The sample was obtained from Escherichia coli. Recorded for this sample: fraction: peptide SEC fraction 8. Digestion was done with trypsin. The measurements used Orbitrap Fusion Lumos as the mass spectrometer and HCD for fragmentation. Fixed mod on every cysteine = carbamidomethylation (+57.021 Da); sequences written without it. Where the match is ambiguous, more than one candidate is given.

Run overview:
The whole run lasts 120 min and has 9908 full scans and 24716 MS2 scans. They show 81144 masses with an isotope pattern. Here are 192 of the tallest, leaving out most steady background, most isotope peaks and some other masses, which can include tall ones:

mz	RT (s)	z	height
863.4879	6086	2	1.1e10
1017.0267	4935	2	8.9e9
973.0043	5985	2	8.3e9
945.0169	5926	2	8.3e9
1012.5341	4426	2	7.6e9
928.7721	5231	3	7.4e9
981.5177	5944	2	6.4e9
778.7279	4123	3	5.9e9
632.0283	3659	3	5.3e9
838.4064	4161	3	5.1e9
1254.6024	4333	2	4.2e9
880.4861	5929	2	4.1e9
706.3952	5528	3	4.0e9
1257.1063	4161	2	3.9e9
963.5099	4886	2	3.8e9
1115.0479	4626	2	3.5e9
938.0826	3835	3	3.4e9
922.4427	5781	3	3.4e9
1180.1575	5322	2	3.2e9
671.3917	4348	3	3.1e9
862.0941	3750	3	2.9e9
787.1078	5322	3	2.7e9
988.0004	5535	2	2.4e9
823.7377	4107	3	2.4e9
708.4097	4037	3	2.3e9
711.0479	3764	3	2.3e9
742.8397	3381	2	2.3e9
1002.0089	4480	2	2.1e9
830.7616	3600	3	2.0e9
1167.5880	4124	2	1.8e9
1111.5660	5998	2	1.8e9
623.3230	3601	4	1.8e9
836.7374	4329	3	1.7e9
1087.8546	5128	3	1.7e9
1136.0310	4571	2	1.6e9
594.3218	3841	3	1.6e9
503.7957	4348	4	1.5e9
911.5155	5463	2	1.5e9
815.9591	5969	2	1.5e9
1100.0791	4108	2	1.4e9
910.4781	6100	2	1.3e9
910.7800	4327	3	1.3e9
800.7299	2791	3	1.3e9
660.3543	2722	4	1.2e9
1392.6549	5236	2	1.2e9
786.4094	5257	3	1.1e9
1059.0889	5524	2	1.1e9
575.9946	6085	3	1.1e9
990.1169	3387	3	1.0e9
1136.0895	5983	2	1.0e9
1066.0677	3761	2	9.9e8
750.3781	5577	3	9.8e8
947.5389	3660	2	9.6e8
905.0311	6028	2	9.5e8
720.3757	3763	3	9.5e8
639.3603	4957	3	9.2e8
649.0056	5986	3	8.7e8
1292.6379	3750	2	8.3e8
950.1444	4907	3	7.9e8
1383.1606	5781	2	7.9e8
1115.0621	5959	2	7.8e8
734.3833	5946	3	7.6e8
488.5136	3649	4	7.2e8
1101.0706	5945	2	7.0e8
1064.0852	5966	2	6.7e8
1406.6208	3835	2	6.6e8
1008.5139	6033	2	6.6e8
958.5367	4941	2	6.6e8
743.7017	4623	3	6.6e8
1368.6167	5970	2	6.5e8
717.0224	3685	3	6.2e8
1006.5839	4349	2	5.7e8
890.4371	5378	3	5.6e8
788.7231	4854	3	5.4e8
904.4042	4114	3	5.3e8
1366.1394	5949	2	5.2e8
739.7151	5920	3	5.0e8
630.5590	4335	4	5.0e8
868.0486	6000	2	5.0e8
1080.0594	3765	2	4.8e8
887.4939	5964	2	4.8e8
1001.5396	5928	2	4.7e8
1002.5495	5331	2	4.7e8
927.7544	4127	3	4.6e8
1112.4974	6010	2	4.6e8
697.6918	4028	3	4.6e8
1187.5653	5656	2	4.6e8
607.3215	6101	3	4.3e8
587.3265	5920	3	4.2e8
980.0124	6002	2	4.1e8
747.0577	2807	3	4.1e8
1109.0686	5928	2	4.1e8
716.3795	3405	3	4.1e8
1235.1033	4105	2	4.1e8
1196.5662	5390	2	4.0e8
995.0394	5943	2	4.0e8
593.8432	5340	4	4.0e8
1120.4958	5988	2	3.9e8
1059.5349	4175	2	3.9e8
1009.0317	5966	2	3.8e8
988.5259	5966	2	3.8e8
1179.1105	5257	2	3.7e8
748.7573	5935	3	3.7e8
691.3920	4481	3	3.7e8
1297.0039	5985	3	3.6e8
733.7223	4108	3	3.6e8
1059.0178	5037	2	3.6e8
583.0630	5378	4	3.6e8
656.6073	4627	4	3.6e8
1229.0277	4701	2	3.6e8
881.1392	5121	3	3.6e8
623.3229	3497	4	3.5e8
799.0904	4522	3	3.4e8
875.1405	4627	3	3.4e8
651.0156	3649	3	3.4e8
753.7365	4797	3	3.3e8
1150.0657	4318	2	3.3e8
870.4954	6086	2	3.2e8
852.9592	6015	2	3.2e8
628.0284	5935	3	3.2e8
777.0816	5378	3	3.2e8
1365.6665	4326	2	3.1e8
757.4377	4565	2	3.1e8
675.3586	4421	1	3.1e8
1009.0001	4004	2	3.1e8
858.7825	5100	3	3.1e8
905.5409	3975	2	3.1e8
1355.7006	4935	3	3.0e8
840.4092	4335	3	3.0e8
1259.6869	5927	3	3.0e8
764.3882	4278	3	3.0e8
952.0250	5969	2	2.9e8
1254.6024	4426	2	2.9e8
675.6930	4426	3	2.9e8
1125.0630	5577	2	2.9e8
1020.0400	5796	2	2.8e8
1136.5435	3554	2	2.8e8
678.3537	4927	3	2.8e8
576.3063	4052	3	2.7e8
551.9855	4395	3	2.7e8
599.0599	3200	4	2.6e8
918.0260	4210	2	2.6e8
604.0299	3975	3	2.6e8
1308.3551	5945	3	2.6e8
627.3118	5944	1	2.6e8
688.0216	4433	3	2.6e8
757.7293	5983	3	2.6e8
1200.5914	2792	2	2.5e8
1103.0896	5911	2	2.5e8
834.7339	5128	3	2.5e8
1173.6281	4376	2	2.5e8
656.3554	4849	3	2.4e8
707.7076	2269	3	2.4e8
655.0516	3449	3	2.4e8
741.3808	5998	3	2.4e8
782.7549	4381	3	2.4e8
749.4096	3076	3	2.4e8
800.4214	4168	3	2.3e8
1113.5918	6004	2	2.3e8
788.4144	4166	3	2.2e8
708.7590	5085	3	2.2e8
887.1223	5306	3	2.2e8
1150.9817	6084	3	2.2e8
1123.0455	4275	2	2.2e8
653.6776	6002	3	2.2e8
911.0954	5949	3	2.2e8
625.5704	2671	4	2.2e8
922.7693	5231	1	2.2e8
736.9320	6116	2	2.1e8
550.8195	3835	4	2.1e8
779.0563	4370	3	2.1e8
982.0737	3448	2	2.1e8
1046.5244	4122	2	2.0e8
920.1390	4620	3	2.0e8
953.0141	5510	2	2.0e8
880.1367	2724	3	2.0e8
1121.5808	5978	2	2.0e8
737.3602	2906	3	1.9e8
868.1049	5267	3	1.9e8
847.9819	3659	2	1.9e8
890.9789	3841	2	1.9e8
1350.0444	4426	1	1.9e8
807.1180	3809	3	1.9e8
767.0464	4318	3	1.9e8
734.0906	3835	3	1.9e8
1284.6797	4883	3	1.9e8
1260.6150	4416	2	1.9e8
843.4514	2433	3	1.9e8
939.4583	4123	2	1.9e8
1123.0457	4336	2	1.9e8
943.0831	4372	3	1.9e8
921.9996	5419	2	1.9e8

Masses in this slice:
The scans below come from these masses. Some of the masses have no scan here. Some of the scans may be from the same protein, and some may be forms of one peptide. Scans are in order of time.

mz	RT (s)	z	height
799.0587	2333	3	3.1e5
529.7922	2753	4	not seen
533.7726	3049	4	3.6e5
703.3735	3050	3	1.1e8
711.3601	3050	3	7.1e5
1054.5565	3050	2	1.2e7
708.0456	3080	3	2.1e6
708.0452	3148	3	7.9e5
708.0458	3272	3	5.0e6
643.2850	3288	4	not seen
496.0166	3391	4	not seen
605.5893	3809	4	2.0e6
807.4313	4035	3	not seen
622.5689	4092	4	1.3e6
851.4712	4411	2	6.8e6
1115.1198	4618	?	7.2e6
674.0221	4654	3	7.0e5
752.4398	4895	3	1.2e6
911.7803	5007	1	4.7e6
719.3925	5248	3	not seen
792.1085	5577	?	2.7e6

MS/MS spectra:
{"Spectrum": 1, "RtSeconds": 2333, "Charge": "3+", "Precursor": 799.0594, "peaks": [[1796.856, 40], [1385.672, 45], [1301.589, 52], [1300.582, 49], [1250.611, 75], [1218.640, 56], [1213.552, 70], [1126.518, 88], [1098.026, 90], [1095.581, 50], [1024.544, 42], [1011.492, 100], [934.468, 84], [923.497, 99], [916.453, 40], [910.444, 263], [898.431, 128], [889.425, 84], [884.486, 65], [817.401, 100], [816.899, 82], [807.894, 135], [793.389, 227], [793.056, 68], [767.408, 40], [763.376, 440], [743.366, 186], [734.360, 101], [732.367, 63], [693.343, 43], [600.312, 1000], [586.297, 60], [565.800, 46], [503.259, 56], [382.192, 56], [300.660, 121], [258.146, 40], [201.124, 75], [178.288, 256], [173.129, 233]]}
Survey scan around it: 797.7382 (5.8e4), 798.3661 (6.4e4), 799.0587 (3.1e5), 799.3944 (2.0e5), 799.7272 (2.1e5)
Peptide call: SIGATTHVGVTASSDTFYPGQE[+14.0157]R 85%
Source protein: Uridine phosphorylase (udp, P12758)
Interpreted peaks:
| m/z | ion |
|---|---|
| 503.259 | y4 |
| 600.312 | y5 |
| 300.660 | y5 2+ |
| 763.376 | y6 |
| 382.192 | y6 2+ |
| 910.444 | y7 |
| 1011.492 | y8 |
| 1126.518 | y9 |
| 1213.552 | y10 |
| 1300.582 | y11 |
| 1098.026 | y21 2+ |
| 201.124 | b2 |
| 258.146 | b3 |
| 767.408 | b8 |
| 923.497 | b10 |
| 1024.544 | b11 |
| 1095.581 | b12 |
| 743.366 | b16 2+ |
| 816.899 | b17 2+ |
| 898.431 | b18 2+ |
| 734.360 | b16-H2O 2+ |
| 807.894 | b17-H2O 2+ |
| 889.425 | b18-H2O 2+ |
| 173.129 | a2 |
| 793.056 | parent-H2O 3+ |
| 793.389 | parent-NH3 3+ |
| 817.401 | b17 2+ isotope |
| 1301.589 | y11 isotope |

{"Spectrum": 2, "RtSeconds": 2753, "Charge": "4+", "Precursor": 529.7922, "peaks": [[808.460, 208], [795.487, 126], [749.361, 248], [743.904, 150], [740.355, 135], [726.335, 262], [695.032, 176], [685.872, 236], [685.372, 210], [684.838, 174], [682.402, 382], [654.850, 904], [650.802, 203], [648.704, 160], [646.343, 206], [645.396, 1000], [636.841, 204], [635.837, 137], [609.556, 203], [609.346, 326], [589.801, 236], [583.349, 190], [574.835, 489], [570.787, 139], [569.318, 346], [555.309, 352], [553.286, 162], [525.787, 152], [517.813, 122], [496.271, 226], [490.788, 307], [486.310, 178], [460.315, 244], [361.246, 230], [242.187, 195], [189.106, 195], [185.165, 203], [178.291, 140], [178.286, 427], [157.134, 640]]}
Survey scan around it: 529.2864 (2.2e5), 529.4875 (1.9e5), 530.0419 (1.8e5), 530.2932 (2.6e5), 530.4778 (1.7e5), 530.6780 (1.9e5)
Peptide call: KLPFVAGHALNCYNAVTLK 90%
Source protein: Ubiquinone biosynthesis protein UbiV (ubiV, P45475)
Interpreted peaks:
| m/z | ion |
|---|---|
| 361.246 | y3 |
| 460.315 | y4 |
| 645.396 | y6 |
| 808.460 | y7 |
| 242.187 | b2 |
| 486.310 | b4 |
| 517.813 | b10 2+ |
| 574.835 | b11 2+ |
| 654.850 | b12 2+ |
| 589.801 | y10-NH3 2+ |
| 646.343 | b12-NH3 2+ |

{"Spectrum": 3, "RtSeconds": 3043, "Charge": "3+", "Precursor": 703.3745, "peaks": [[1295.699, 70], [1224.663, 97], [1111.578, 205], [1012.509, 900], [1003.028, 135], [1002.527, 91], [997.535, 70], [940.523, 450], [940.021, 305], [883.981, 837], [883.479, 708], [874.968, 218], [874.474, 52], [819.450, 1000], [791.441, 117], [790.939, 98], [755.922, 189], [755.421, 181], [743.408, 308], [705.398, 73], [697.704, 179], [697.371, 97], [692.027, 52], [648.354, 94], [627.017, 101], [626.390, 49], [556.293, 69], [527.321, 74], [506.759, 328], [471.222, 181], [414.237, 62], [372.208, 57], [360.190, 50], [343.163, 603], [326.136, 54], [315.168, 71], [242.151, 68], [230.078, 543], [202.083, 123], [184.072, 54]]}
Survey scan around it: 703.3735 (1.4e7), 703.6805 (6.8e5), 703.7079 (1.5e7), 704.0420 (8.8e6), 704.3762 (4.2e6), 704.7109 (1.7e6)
Peptide call: NDLQGATLAIVPGDPDRVEK 99%
Source protein: Uridine phosphorylase (udp, P12758)
Interpreted peaks:
| m/z | ion |
|---|---|
| 743.408 | y6 |
| 372.208 | y6 2+ |
| 1012.509 | y9 |
| 506.759 | y9 2+ |
| 1111.578 | y10 |
| 556.293 | y10 2+ |
| 1224.663 | y11 |
| 1295.699 | y12 |
| 648.354 | y12 2+ |
| 755.421 | y14 2+ |
| 790.939 | y15 2+ |
| 819.450 | y16 2+ |
| 883.479 | y17 2+ |
| 940.021 | y18 2+ |
| 627.017 | y18 3+ |
| 230.078 | b2 |
| 343.163 | b3 |
| 471.222 | b4 |
| 997.535 | b10 |
| 874.474 | y17-H2O 2+ |
| 874.968 | y17-NH3 2+ |
| 326.136 | b3-NH3 |
| 202.083 | a2 |
| 315.168 | a3 |
| 697.371 | parent-H2O 3+ |
| 697.704 | parent-NH3 3+ |
| 242.151 | internal LQ |
| 755.922 | y14 2+ isotope |
| 791.441 | y15 2+ isotope |
| 883.981 | y17 2+ isotope |
| 940.523 | y18 2+ isotope |

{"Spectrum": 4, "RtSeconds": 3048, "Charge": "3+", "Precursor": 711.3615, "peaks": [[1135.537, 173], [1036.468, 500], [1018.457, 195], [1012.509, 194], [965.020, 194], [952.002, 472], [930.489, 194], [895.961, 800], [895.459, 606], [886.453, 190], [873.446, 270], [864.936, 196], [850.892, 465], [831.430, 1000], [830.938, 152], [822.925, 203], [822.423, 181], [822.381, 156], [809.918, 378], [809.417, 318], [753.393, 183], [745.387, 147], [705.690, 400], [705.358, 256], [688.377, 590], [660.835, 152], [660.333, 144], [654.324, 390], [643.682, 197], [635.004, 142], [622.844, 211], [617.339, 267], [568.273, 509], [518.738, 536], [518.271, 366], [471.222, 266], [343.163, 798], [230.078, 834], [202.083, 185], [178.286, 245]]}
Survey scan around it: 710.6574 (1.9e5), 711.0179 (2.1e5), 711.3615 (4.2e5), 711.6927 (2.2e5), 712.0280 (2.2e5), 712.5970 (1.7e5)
Peptide call: NDLQGATLAIVPGDPDRVEK, carrying an aluminium ion in place of three protons (+23.958 Da) at an undetermined site 40%
Source protein: Uridine phosphorylase (udp, P12758), if the peptide is right
Interpreted peaks:
| m/z | ion |
|---|---|
| 1036.468 | y9 |
| 518.738 | y9 2+ |
| 1135.537 | y10 |
| 568.273 | y10 2+ |
| 660.333 | y12 2+ |
| 831.430 | y16 2+ |
| 895.459 | y17 2+ |
| 952.002 | y18 2+ |
| 635.004 | y18 3+ |
| 230.078 | b2 |
| 343.163 | b3 |
| 471.222 | b4 |
| 1018.457 | y9-H2O |
| 822.423 | y16-H2O 2+ |
| 886.453 | y17-H2O 2+ |
| 202.083 | a2 |
| 705.358 | parent-H2O 3+ |
| 705.690 | parent-NH3 3+ |
| 660.835 | y12 2+ isotope |
| 822.925 | y16-H2O 2+ isotope |
| 895.961 | y17 2+ isotope |

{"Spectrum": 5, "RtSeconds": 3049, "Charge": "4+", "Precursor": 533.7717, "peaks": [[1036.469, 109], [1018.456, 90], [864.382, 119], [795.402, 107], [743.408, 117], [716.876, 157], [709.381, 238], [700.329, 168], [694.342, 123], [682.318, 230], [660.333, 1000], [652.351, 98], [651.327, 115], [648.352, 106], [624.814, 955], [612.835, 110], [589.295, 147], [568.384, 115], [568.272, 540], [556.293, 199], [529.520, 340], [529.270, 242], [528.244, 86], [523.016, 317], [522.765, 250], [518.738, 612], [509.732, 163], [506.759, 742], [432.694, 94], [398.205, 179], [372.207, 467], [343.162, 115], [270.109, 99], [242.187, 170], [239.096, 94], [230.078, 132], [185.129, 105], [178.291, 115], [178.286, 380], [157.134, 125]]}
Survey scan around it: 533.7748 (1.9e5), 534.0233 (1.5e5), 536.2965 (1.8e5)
Peptide call: NDLQGATLAIVPGDPDRVEK, carrying an aluminium ion in place of three protons (+23.958 Da) at an undetermined site 40%
Source protein: Uridine phosphorylase (udp, P12758), if the peptide is right
Interpreted peaks:
| m/z | ion |
|---|---|
| 743.408 | y6 |
| 372.207 | y6 2+ |
| 1036.469 | y9 |
| 518.738 | y9 2+ |
| 568.272 | y10 2+ |
| 624.814 | y11 2+ |
| 660.333 | y12 2+ |
| 716.876 | y13 2+ |
| 230.078 | b2 |
| 343.162 | b3 |
| 528.244 | b5 |
| 700.329 | b7 |
| 864.382 | y7-H2O |
| 432.694 | y7-H2O 2+ |
| 1018.456 | y9-H2O |
| 509.732 | y9-H2O 2+ |
| 651.327 | y12-H2O 2+ |
| 682.318 | b7-H2O |
| 795.402 | b8-H2O |
| 529.270 | parent-H2O 4+ |
| 529.520 | parent-NH3 4+ |
| 157.134 | internal LA-CO |
| 185.129 | internal LA |

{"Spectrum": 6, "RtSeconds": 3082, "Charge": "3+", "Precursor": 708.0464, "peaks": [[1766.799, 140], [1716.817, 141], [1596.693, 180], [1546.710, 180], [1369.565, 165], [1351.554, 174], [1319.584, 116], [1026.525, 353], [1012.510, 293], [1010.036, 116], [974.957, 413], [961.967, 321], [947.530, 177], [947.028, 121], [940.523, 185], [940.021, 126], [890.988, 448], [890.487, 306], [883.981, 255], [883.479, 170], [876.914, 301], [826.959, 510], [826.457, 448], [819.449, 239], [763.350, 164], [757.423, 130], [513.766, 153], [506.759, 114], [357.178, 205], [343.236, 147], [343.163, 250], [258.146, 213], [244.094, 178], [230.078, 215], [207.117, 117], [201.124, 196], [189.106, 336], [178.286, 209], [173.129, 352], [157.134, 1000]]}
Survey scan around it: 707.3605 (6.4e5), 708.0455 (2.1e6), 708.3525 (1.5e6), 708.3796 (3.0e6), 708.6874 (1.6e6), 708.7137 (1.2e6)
Peptide call: not identified

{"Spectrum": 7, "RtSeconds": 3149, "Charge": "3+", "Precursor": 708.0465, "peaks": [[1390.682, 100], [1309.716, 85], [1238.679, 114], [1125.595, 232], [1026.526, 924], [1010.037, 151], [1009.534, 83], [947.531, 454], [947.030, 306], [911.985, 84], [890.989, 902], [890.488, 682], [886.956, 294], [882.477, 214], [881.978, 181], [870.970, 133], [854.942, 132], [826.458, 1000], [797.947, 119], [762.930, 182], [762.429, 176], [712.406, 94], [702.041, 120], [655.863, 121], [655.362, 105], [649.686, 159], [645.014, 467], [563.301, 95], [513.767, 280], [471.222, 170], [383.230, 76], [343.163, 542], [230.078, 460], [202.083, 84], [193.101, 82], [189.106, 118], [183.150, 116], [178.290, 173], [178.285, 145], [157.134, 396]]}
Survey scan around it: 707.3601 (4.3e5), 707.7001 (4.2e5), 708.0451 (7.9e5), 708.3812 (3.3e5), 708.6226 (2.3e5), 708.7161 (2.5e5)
Peptide call: unidentified

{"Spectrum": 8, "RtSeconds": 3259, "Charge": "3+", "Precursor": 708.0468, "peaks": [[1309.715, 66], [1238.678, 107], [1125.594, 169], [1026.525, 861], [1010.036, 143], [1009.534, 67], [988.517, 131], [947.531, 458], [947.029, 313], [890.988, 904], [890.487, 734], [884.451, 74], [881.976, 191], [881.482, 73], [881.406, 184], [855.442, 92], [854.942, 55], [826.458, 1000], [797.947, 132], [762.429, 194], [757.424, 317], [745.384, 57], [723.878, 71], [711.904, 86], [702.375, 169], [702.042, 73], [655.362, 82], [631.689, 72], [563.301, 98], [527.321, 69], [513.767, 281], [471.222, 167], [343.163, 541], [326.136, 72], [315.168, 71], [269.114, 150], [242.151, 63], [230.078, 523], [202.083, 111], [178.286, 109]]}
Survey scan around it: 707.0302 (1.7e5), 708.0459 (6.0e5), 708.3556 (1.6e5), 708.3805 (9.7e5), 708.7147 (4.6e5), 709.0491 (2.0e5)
Peptide call: no confident match

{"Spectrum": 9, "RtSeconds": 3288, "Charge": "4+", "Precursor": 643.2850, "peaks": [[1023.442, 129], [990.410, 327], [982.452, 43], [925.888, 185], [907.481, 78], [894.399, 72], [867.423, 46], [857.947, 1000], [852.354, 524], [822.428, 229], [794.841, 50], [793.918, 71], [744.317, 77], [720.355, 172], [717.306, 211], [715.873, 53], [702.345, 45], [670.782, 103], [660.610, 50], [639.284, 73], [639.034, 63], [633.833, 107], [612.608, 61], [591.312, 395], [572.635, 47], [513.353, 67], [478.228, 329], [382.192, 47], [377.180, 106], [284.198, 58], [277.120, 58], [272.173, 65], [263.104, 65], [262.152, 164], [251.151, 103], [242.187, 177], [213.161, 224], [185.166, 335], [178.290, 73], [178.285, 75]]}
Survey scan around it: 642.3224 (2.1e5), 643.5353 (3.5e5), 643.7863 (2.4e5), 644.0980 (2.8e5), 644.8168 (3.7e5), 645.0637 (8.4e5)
Peptide call: LHMGYDPHTCQFTDFELTDSR 99%
Source protein: Putative transposase InsL for insertion sequence element IS186A (insL1, P0CF91)
Interpreted peaks:
| m/z | ion |
|---|---|
| 262.152 | y2 |
| 377.180 | y3 |
| 478.228 | y4 |
| 591.312 | y5 |
| 720.355 | y6 |
| 867.423 | y7 |
| 982.452 | y8 |
| 251.151 | b2 |
| 382.192 | b3 |
| 717.306 | b6 |
| 670.782 | b11 2+ |
| 744.317 | b12 2+ |
| 794.841 | b13 2+ |
| 852.354 | b14 2+ |
| 925.888 | b15 2+ |
| 990.410 | b16 2+ |
| 660.610 | b16 3+ |
| 702.345 | y6-H2O |
| 639.034 | parent-NH3 4+ |
| 263.104 | internal DF |
| 277.120 | internal FE |
| 639.284 | parent-NH3 4+ isotope |

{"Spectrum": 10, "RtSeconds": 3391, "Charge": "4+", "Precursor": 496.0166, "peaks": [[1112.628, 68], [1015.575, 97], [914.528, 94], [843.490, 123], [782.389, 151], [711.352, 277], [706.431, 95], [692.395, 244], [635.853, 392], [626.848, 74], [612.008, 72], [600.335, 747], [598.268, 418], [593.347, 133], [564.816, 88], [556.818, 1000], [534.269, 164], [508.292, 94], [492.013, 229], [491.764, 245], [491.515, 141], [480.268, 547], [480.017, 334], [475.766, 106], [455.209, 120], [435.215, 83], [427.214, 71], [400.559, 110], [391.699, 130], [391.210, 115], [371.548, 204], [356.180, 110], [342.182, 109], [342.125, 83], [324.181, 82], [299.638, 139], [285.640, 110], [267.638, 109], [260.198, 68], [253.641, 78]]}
Peptide call: M[+15.9949]GHIE[+14.0157]LASPTAHIWFLK 85%
Source protein: DNA-directed RNA polymerase subunit beta' (rpoC, P0A8T8)
Interpreted peaks:
| m/z | ion |
|---|---|
| 260.198 | y2 |
| 593.347 | y4 |
| 706.431 | y5 |
| 843.490 | y6 |
| 914.528 | y7 |
| 1015.575 | y8 |
| 508.292 | y8 2+ |
| 1112.628 | y9 |
| 556.818 | y9 2+ |
| 371.548 | y9 3+ |
| 600.335 | y10 2+ |
| 400.559 | y10 3+ |
| 635.853 | y11 2+ |
| 692.395 | y12 2+ |
| 612.008 | y16 3+ |
| 342.125 | b3 |
| 455.209 | b4 |
| 598.268 | b5 |
| 299.638 | b5 2+ |
| 711.352 | b6 |
| 356.180 | b6 2+ |
| 782.389 | b7 |
| 391.699 | b7 2+ |
| 435.215 | b8 2+ |
| 534.269 | b10 2+ |
| 626.848 | y11-H2O 2+ |
| 391.210 | b4-CH4SO |
| 427.214 | a4 |
| 480.017 | parent-CH4SO 4+ |
| 491.515 | parent-H2O 4+ |
| 491.764 | parent-NH3 4+ |
| 480.268 | parent-CH4SO 4+ isotope |
| 492.013 | parent-NH3 4+ isotope |

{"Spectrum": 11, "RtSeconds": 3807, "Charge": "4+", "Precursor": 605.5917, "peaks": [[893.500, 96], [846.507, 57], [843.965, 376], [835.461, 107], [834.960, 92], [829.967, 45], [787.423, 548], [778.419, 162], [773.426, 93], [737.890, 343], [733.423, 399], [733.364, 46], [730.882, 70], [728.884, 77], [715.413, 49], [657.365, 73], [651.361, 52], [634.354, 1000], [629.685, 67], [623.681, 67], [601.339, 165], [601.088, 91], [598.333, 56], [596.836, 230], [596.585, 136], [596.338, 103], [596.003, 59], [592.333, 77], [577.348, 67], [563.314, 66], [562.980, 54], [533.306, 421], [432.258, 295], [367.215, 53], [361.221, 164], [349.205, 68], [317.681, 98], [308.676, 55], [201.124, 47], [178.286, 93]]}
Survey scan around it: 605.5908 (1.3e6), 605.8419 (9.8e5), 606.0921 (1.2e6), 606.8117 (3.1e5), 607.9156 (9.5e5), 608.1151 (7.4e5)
Peptide call: IGTTGAIQPHINVGDVLVTTASVR 90%
Source protein: Uridine phosphorylase (udp, P12758)
Interpreted peaks:
| m/z | ion |
|---|---|
| 361.221 | y3 |
| 432.258 | y4 |
| 533.306 | y5 |
| 634.354 | y6 |
| 317.681 | y6 2+ |
| 733.423 | y7 |
| 367.215 | y7 2+ |
| 846.507 | y8 |
| 737.890 | b15 2+ |
| 787.423 | b16 2+ |
| 843.965 | b17 2+ |
| 893.500 | b18 2+ |
| 308.676 | y6-H2O 2+ |
| 715.413 | y7-H2O |
| 657.365 | y13-NH3 2+ |
| 596.338 | b7-H2O |
| 728.884 | b15-H2O 2+ |
| 778.419 | b16-H2O 2+ |
| 834.960 | b17-H2O 2+ |
| 601.088 | parent-H2O 4+ |
| 601.339 | parent-NH3 4+ |
| 201.124 | internal VT |
| 835.461 | b17-H2O 2+ isotope |

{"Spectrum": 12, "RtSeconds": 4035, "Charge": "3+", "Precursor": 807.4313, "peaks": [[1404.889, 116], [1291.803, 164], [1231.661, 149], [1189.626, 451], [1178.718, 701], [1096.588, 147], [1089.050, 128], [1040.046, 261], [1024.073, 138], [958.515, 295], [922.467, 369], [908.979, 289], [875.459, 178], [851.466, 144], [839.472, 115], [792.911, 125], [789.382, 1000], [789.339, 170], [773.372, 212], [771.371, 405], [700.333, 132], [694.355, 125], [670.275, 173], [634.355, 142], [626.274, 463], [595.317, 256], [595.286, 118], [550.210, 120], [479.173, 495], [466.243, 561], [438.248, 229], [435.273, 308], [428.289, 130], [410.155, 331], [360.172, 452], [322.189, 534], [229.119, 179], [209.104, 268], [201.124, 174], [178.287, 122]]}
Peptide call: EVIYVDSPSKLPAVNN[+0.9840]IYELR 50%; else EVIYVDSPSKLPAVN[+0.9840]NIYELR 35%
These differ only in where the modification sits.
Source protein: Elongation factor 4 (lepA, P60787)
Interpreted peaks (best match):
| m/z | ion |
|---|---|
| 922.467 | y7 |
| 1189.626 | y10 |
| 595.317 | y10 2+ |
| 851.466 | y15 2+ |
| 908.979 | y16 2+ |
| 958.515 | y17 2+ |
| 1040.046 | y18 2+ |
| 1096.588 | y19 2+ |
| 229.119 | b2 |
| 1231.661 | b11 |
| 201.124 | a2 |

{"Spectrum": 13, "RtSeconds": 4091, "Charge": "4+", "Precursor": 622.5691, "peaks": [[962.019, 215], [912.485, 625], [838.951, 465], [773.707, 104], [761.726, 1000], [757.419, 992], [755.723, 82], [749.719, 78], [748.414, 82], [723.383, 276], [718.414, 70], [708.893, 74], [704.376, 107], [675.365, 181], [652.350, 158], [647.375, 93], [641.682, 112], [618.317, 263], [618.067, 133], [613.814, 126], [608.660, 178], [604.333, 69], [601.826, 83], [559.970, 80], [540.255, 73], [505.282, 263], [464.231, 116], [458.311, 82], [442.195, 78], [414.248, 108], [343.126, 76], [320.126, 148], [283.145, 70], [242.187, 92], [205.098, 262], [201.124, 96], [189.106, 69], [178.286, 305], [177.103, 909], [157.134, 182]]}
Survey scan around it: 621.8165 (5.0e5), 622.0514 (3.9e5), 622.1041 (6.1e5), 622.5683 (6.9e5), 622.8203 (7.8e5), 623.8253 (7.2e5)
Peptide call: GFDGSTVFYPLTHNLHQDGILR 99%
Source protein: N5-carboxyaminoimidazole ribonucleotide synthase (purK, P09029)
Interpreted peaks:
| m/z | ion |
|---|---|
| 458.311 | y4 |
| 601.826 | y10 2+ |
| 652.350 | y11 2+ |
| 708.893 | y12 2+ |
| 757.419 | y13 2+ |
| 505.282 | y13 3+ |
| 838.951 | y14 2+ |
| 912.485 | y15 2+ |
| 608.660 | y15 3+ |
| 962.019 | y16 2+ |
| 641.682 | y16 3+ |
| 675.365 | y17 3+ |
| 704.376 | y18 3+ |
| 723.383 | y19 3+ |
| 761.726 | y20 3+ |
| 205.098 | b2 |
| 320.126 | b3 |
| 748.414 | y13-H2O 2+ |
| 177.103 | a2 |
| 618.067 | parent-H2O 4+ |
| 618.317 | parent-NH3 4+ |
| 201.124 | internal TV |

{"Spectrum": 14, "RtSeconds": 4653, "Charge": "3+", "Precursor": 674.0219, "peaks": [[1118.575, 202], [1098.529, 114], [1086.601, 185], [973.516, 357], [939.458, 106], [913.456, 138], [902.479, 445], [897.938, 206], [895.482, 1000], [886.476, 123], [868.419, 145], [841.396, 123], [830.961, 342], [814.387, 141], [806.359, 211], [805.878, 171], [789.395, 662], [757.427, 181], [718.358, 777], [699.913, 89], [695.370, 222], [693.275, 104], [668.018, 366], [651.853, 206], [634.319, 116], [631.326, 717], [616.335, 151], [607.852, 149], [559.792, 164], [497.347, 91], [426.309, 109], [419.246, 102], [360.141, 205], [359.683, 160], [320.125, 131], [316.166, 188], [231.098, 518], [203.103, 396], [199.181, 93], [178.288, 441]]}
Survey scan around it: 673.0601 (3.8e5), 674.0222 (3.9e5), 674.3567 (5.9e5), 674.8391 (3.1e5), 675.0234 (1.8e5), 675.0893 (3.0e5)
Peptide call: TEEFDAIKIALASPDMIR 99%
Source protein: DNA-directed RNA polymerase subunit beta' (rpoC, P0A8T8)
Interpreted peaks:
| m/z | ion |
|---|---|
| 419.246 | y3 |
| 631.326 | y5 |
| 316.166 | y5 2+ |
| 718.358 | y6 |
| 359.683 | y6 2+ |
| 789.395 | y7 |
| 902.479 | y8 |
| 973.516 | y9 |
| 1086.601 | y10 |
| 607.852 | y11 2+ |
| 699.913 | y13 2+ |
| 757.427 | y14 2+ |
| 830.961 | y15 2+ |
| 895.482 | y16 2+ |
| 231.098 | b2 |
| 360.141 | b3 |
| 693.275 | b6 |
| 806.359 | b7 |
| 1118.575 | b10 |
| 559.792 | b10 2+ |
| 616.335 | b11 2+ |
| 651.853 | b12 2+ |
| 695.370 | b13 2+ |
| 886.476 | y16-H2O 2+ |
| 203.103 | a2 |
| 668.018 | parent-H2O 3+ |
| 426.309 | internal AIKI |

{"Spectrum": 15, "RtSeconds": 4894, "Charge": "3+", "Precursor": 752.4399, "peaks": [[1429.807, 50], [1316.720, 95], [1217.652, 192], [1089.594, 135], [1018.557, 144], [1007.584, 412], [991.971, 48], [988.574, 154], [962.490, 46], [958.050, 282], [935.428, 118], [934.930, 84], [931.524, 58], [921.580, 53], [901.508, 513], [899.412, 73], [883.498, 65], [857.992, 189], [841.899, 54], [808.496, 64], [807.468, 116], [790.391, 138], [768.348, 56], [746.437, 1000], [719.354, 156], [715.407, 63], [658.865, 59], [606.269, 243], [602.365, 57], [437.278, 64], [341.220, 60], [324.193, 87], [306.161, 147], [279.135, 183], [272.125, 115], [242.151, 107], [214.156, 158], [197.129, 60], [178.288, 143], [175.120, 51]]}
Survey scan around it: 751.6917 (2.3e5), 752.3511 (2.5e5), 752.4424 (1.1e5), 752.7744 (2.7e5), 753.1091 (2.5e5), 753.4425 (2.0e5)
Peptide call: QIVLSTLALVQASSELGELKR 99%
Source protein: Ubiquinone biosynthesis protein UbiV (ubiV, P45475)
Interpreted peaks:
| m/z | ion |
|---|---|
| 175.120 | y1 |
| 602.365 | y5 |
| 931.524 | y8 |
| 1018.557 | y9 |
| 1089.594 | y10 |
| 1217.652 | y11 |
| 1316.720 | y12 |
| 658.865 | y12 2+ |
| 1429.807 | y13 |
| 715.407 | y13 2+ |
| 807.468 | y15 2+ |
| 857.992 | y16 2+ |
| 901.508 | y17 2+ |
| 958.050 | y18 2+ |
| 1007.584 | y19 2+ |
| 242.151 | b2 |
| 341.220 | b3 |
| 324.193 | b3-NH3 |
| 437.278 | b4-NH3 |
| 808.496 | b8-H2O |
| 921.580 | b9-H2O |
| 214.156 | a2 |
| 746.437 | parent-H2O 3+ |

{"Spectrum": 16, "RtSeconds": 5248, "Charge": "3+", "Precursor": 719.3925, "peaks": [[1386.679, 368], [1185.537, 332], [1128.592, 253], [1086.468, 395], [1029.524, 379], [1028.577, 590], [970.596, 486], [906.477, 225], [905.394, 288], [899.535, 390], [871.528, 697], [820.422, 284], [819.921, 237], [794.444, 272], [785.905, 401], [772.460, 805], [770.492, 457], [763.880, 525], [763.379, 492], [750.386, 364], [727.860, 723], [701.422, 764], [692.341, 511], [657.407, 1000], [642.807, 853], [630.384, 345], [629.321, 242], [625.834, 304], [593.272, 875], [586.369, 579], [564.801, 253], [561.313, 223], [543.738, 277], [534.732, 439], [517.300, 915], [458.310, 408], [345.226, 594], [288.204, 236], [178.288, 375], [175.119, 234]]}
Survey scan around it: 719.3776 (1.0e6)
Peptide call: STGIGGPSTSIAVEELAQLGIR 90%
Source protein: Uridine phosphorylase (udp, P12758)
Interpreted peaks:
| m/z | ion |
|---|---|
| 175.119 | y1 |
| 288.204 | y2 |
| 345.226 | y3 |
| 458.310 | y4 |
| 586.369 | y5 |
| 657.407 | y6 |
| 770.492 | y7 |
| 899.535 | y8 |
| 1028.577 | y9 |
| 1029.524 | b12 |
| 1128.592 | b13 |
| 1386.679 | b15 |

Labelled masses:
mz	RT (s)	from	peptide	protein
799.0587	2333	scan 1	SIGATTHVGVTASSDTFYPGQE[+14.0157]R	udp
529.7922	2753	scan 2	KLPFVAGHALNCYNAVTLK	ubiV
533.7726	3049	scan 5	NDLQGATLAIVPGDPDRVEK + an aluminium ion in place of three protons (+23.958 Da) (site open) (only a guess)	udp, if the peptide is right
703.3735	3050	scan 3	NDLQGATLAIVPGDPDRVEK	udp
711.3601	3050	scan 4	NDLQGATLAIVPGDPDRVEK + an aluminium ion in place of three protons (+23.958 Da) (site open) (only a guess)	udp, if the peptide is right
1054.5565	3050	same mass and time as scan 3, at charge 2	NDLQGATLAIVPGDPDRVEK	udp
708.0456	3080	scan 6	no label	-
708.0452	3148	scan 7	no label	-
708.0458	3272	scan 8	no label	-
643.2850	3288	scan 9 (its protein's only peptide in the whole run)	LHMGYDPHTCQFTDFELTDSR	insL1 (rests on one peptide)
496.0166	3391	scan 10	M[+15.9949]GHIE[+14.0157]LASPTAHIWFLK	rpoC
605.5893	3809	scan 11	IGTTGAIQPHINVGDVLVTTASVR	udp
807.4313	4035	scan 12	EVIYVDSPSKLPAVNN[+0.9840]IYELR (site uncertain)	lepA
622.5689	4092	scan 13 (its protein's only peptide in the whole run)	GFDGSTVFYPLTHNLHQDGILR	purK (rests on one peptide)
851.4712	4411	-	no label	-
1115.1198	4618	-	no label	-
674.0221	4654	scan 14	TEEFDAIKIALASPDMIR	rpoC
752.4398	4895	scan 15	QIVLSTLALVQASSELGELKR	ubiV
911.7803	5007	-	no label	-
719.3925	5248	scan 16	STGIGGPSTSIAVEELAQLGIR	udp
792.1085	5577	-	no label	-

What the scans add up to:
- Scans 1, 3, 11 and 16: 4 peptides of Uridine phosphorylase (udp, P12758). These scans cover residues 14-33, 66-87, 92-115 and 146-168 of its 253 residues. Scans 4 and 5 may belong here too.
- Scans 2 and 15: 2 peptides of Ubiquinone biosynthesis protein UbiV (ubiV, P45475). These scans cover residues 63-83 and 107-125 of its 292 residues.
- Scans 10 and 14: 2 peptides of DNA-directed RNA polymerase subunit beta' (rpoC, P0A8T8). These scans cover residues 14-31 and 102-118 of its 1407 residues.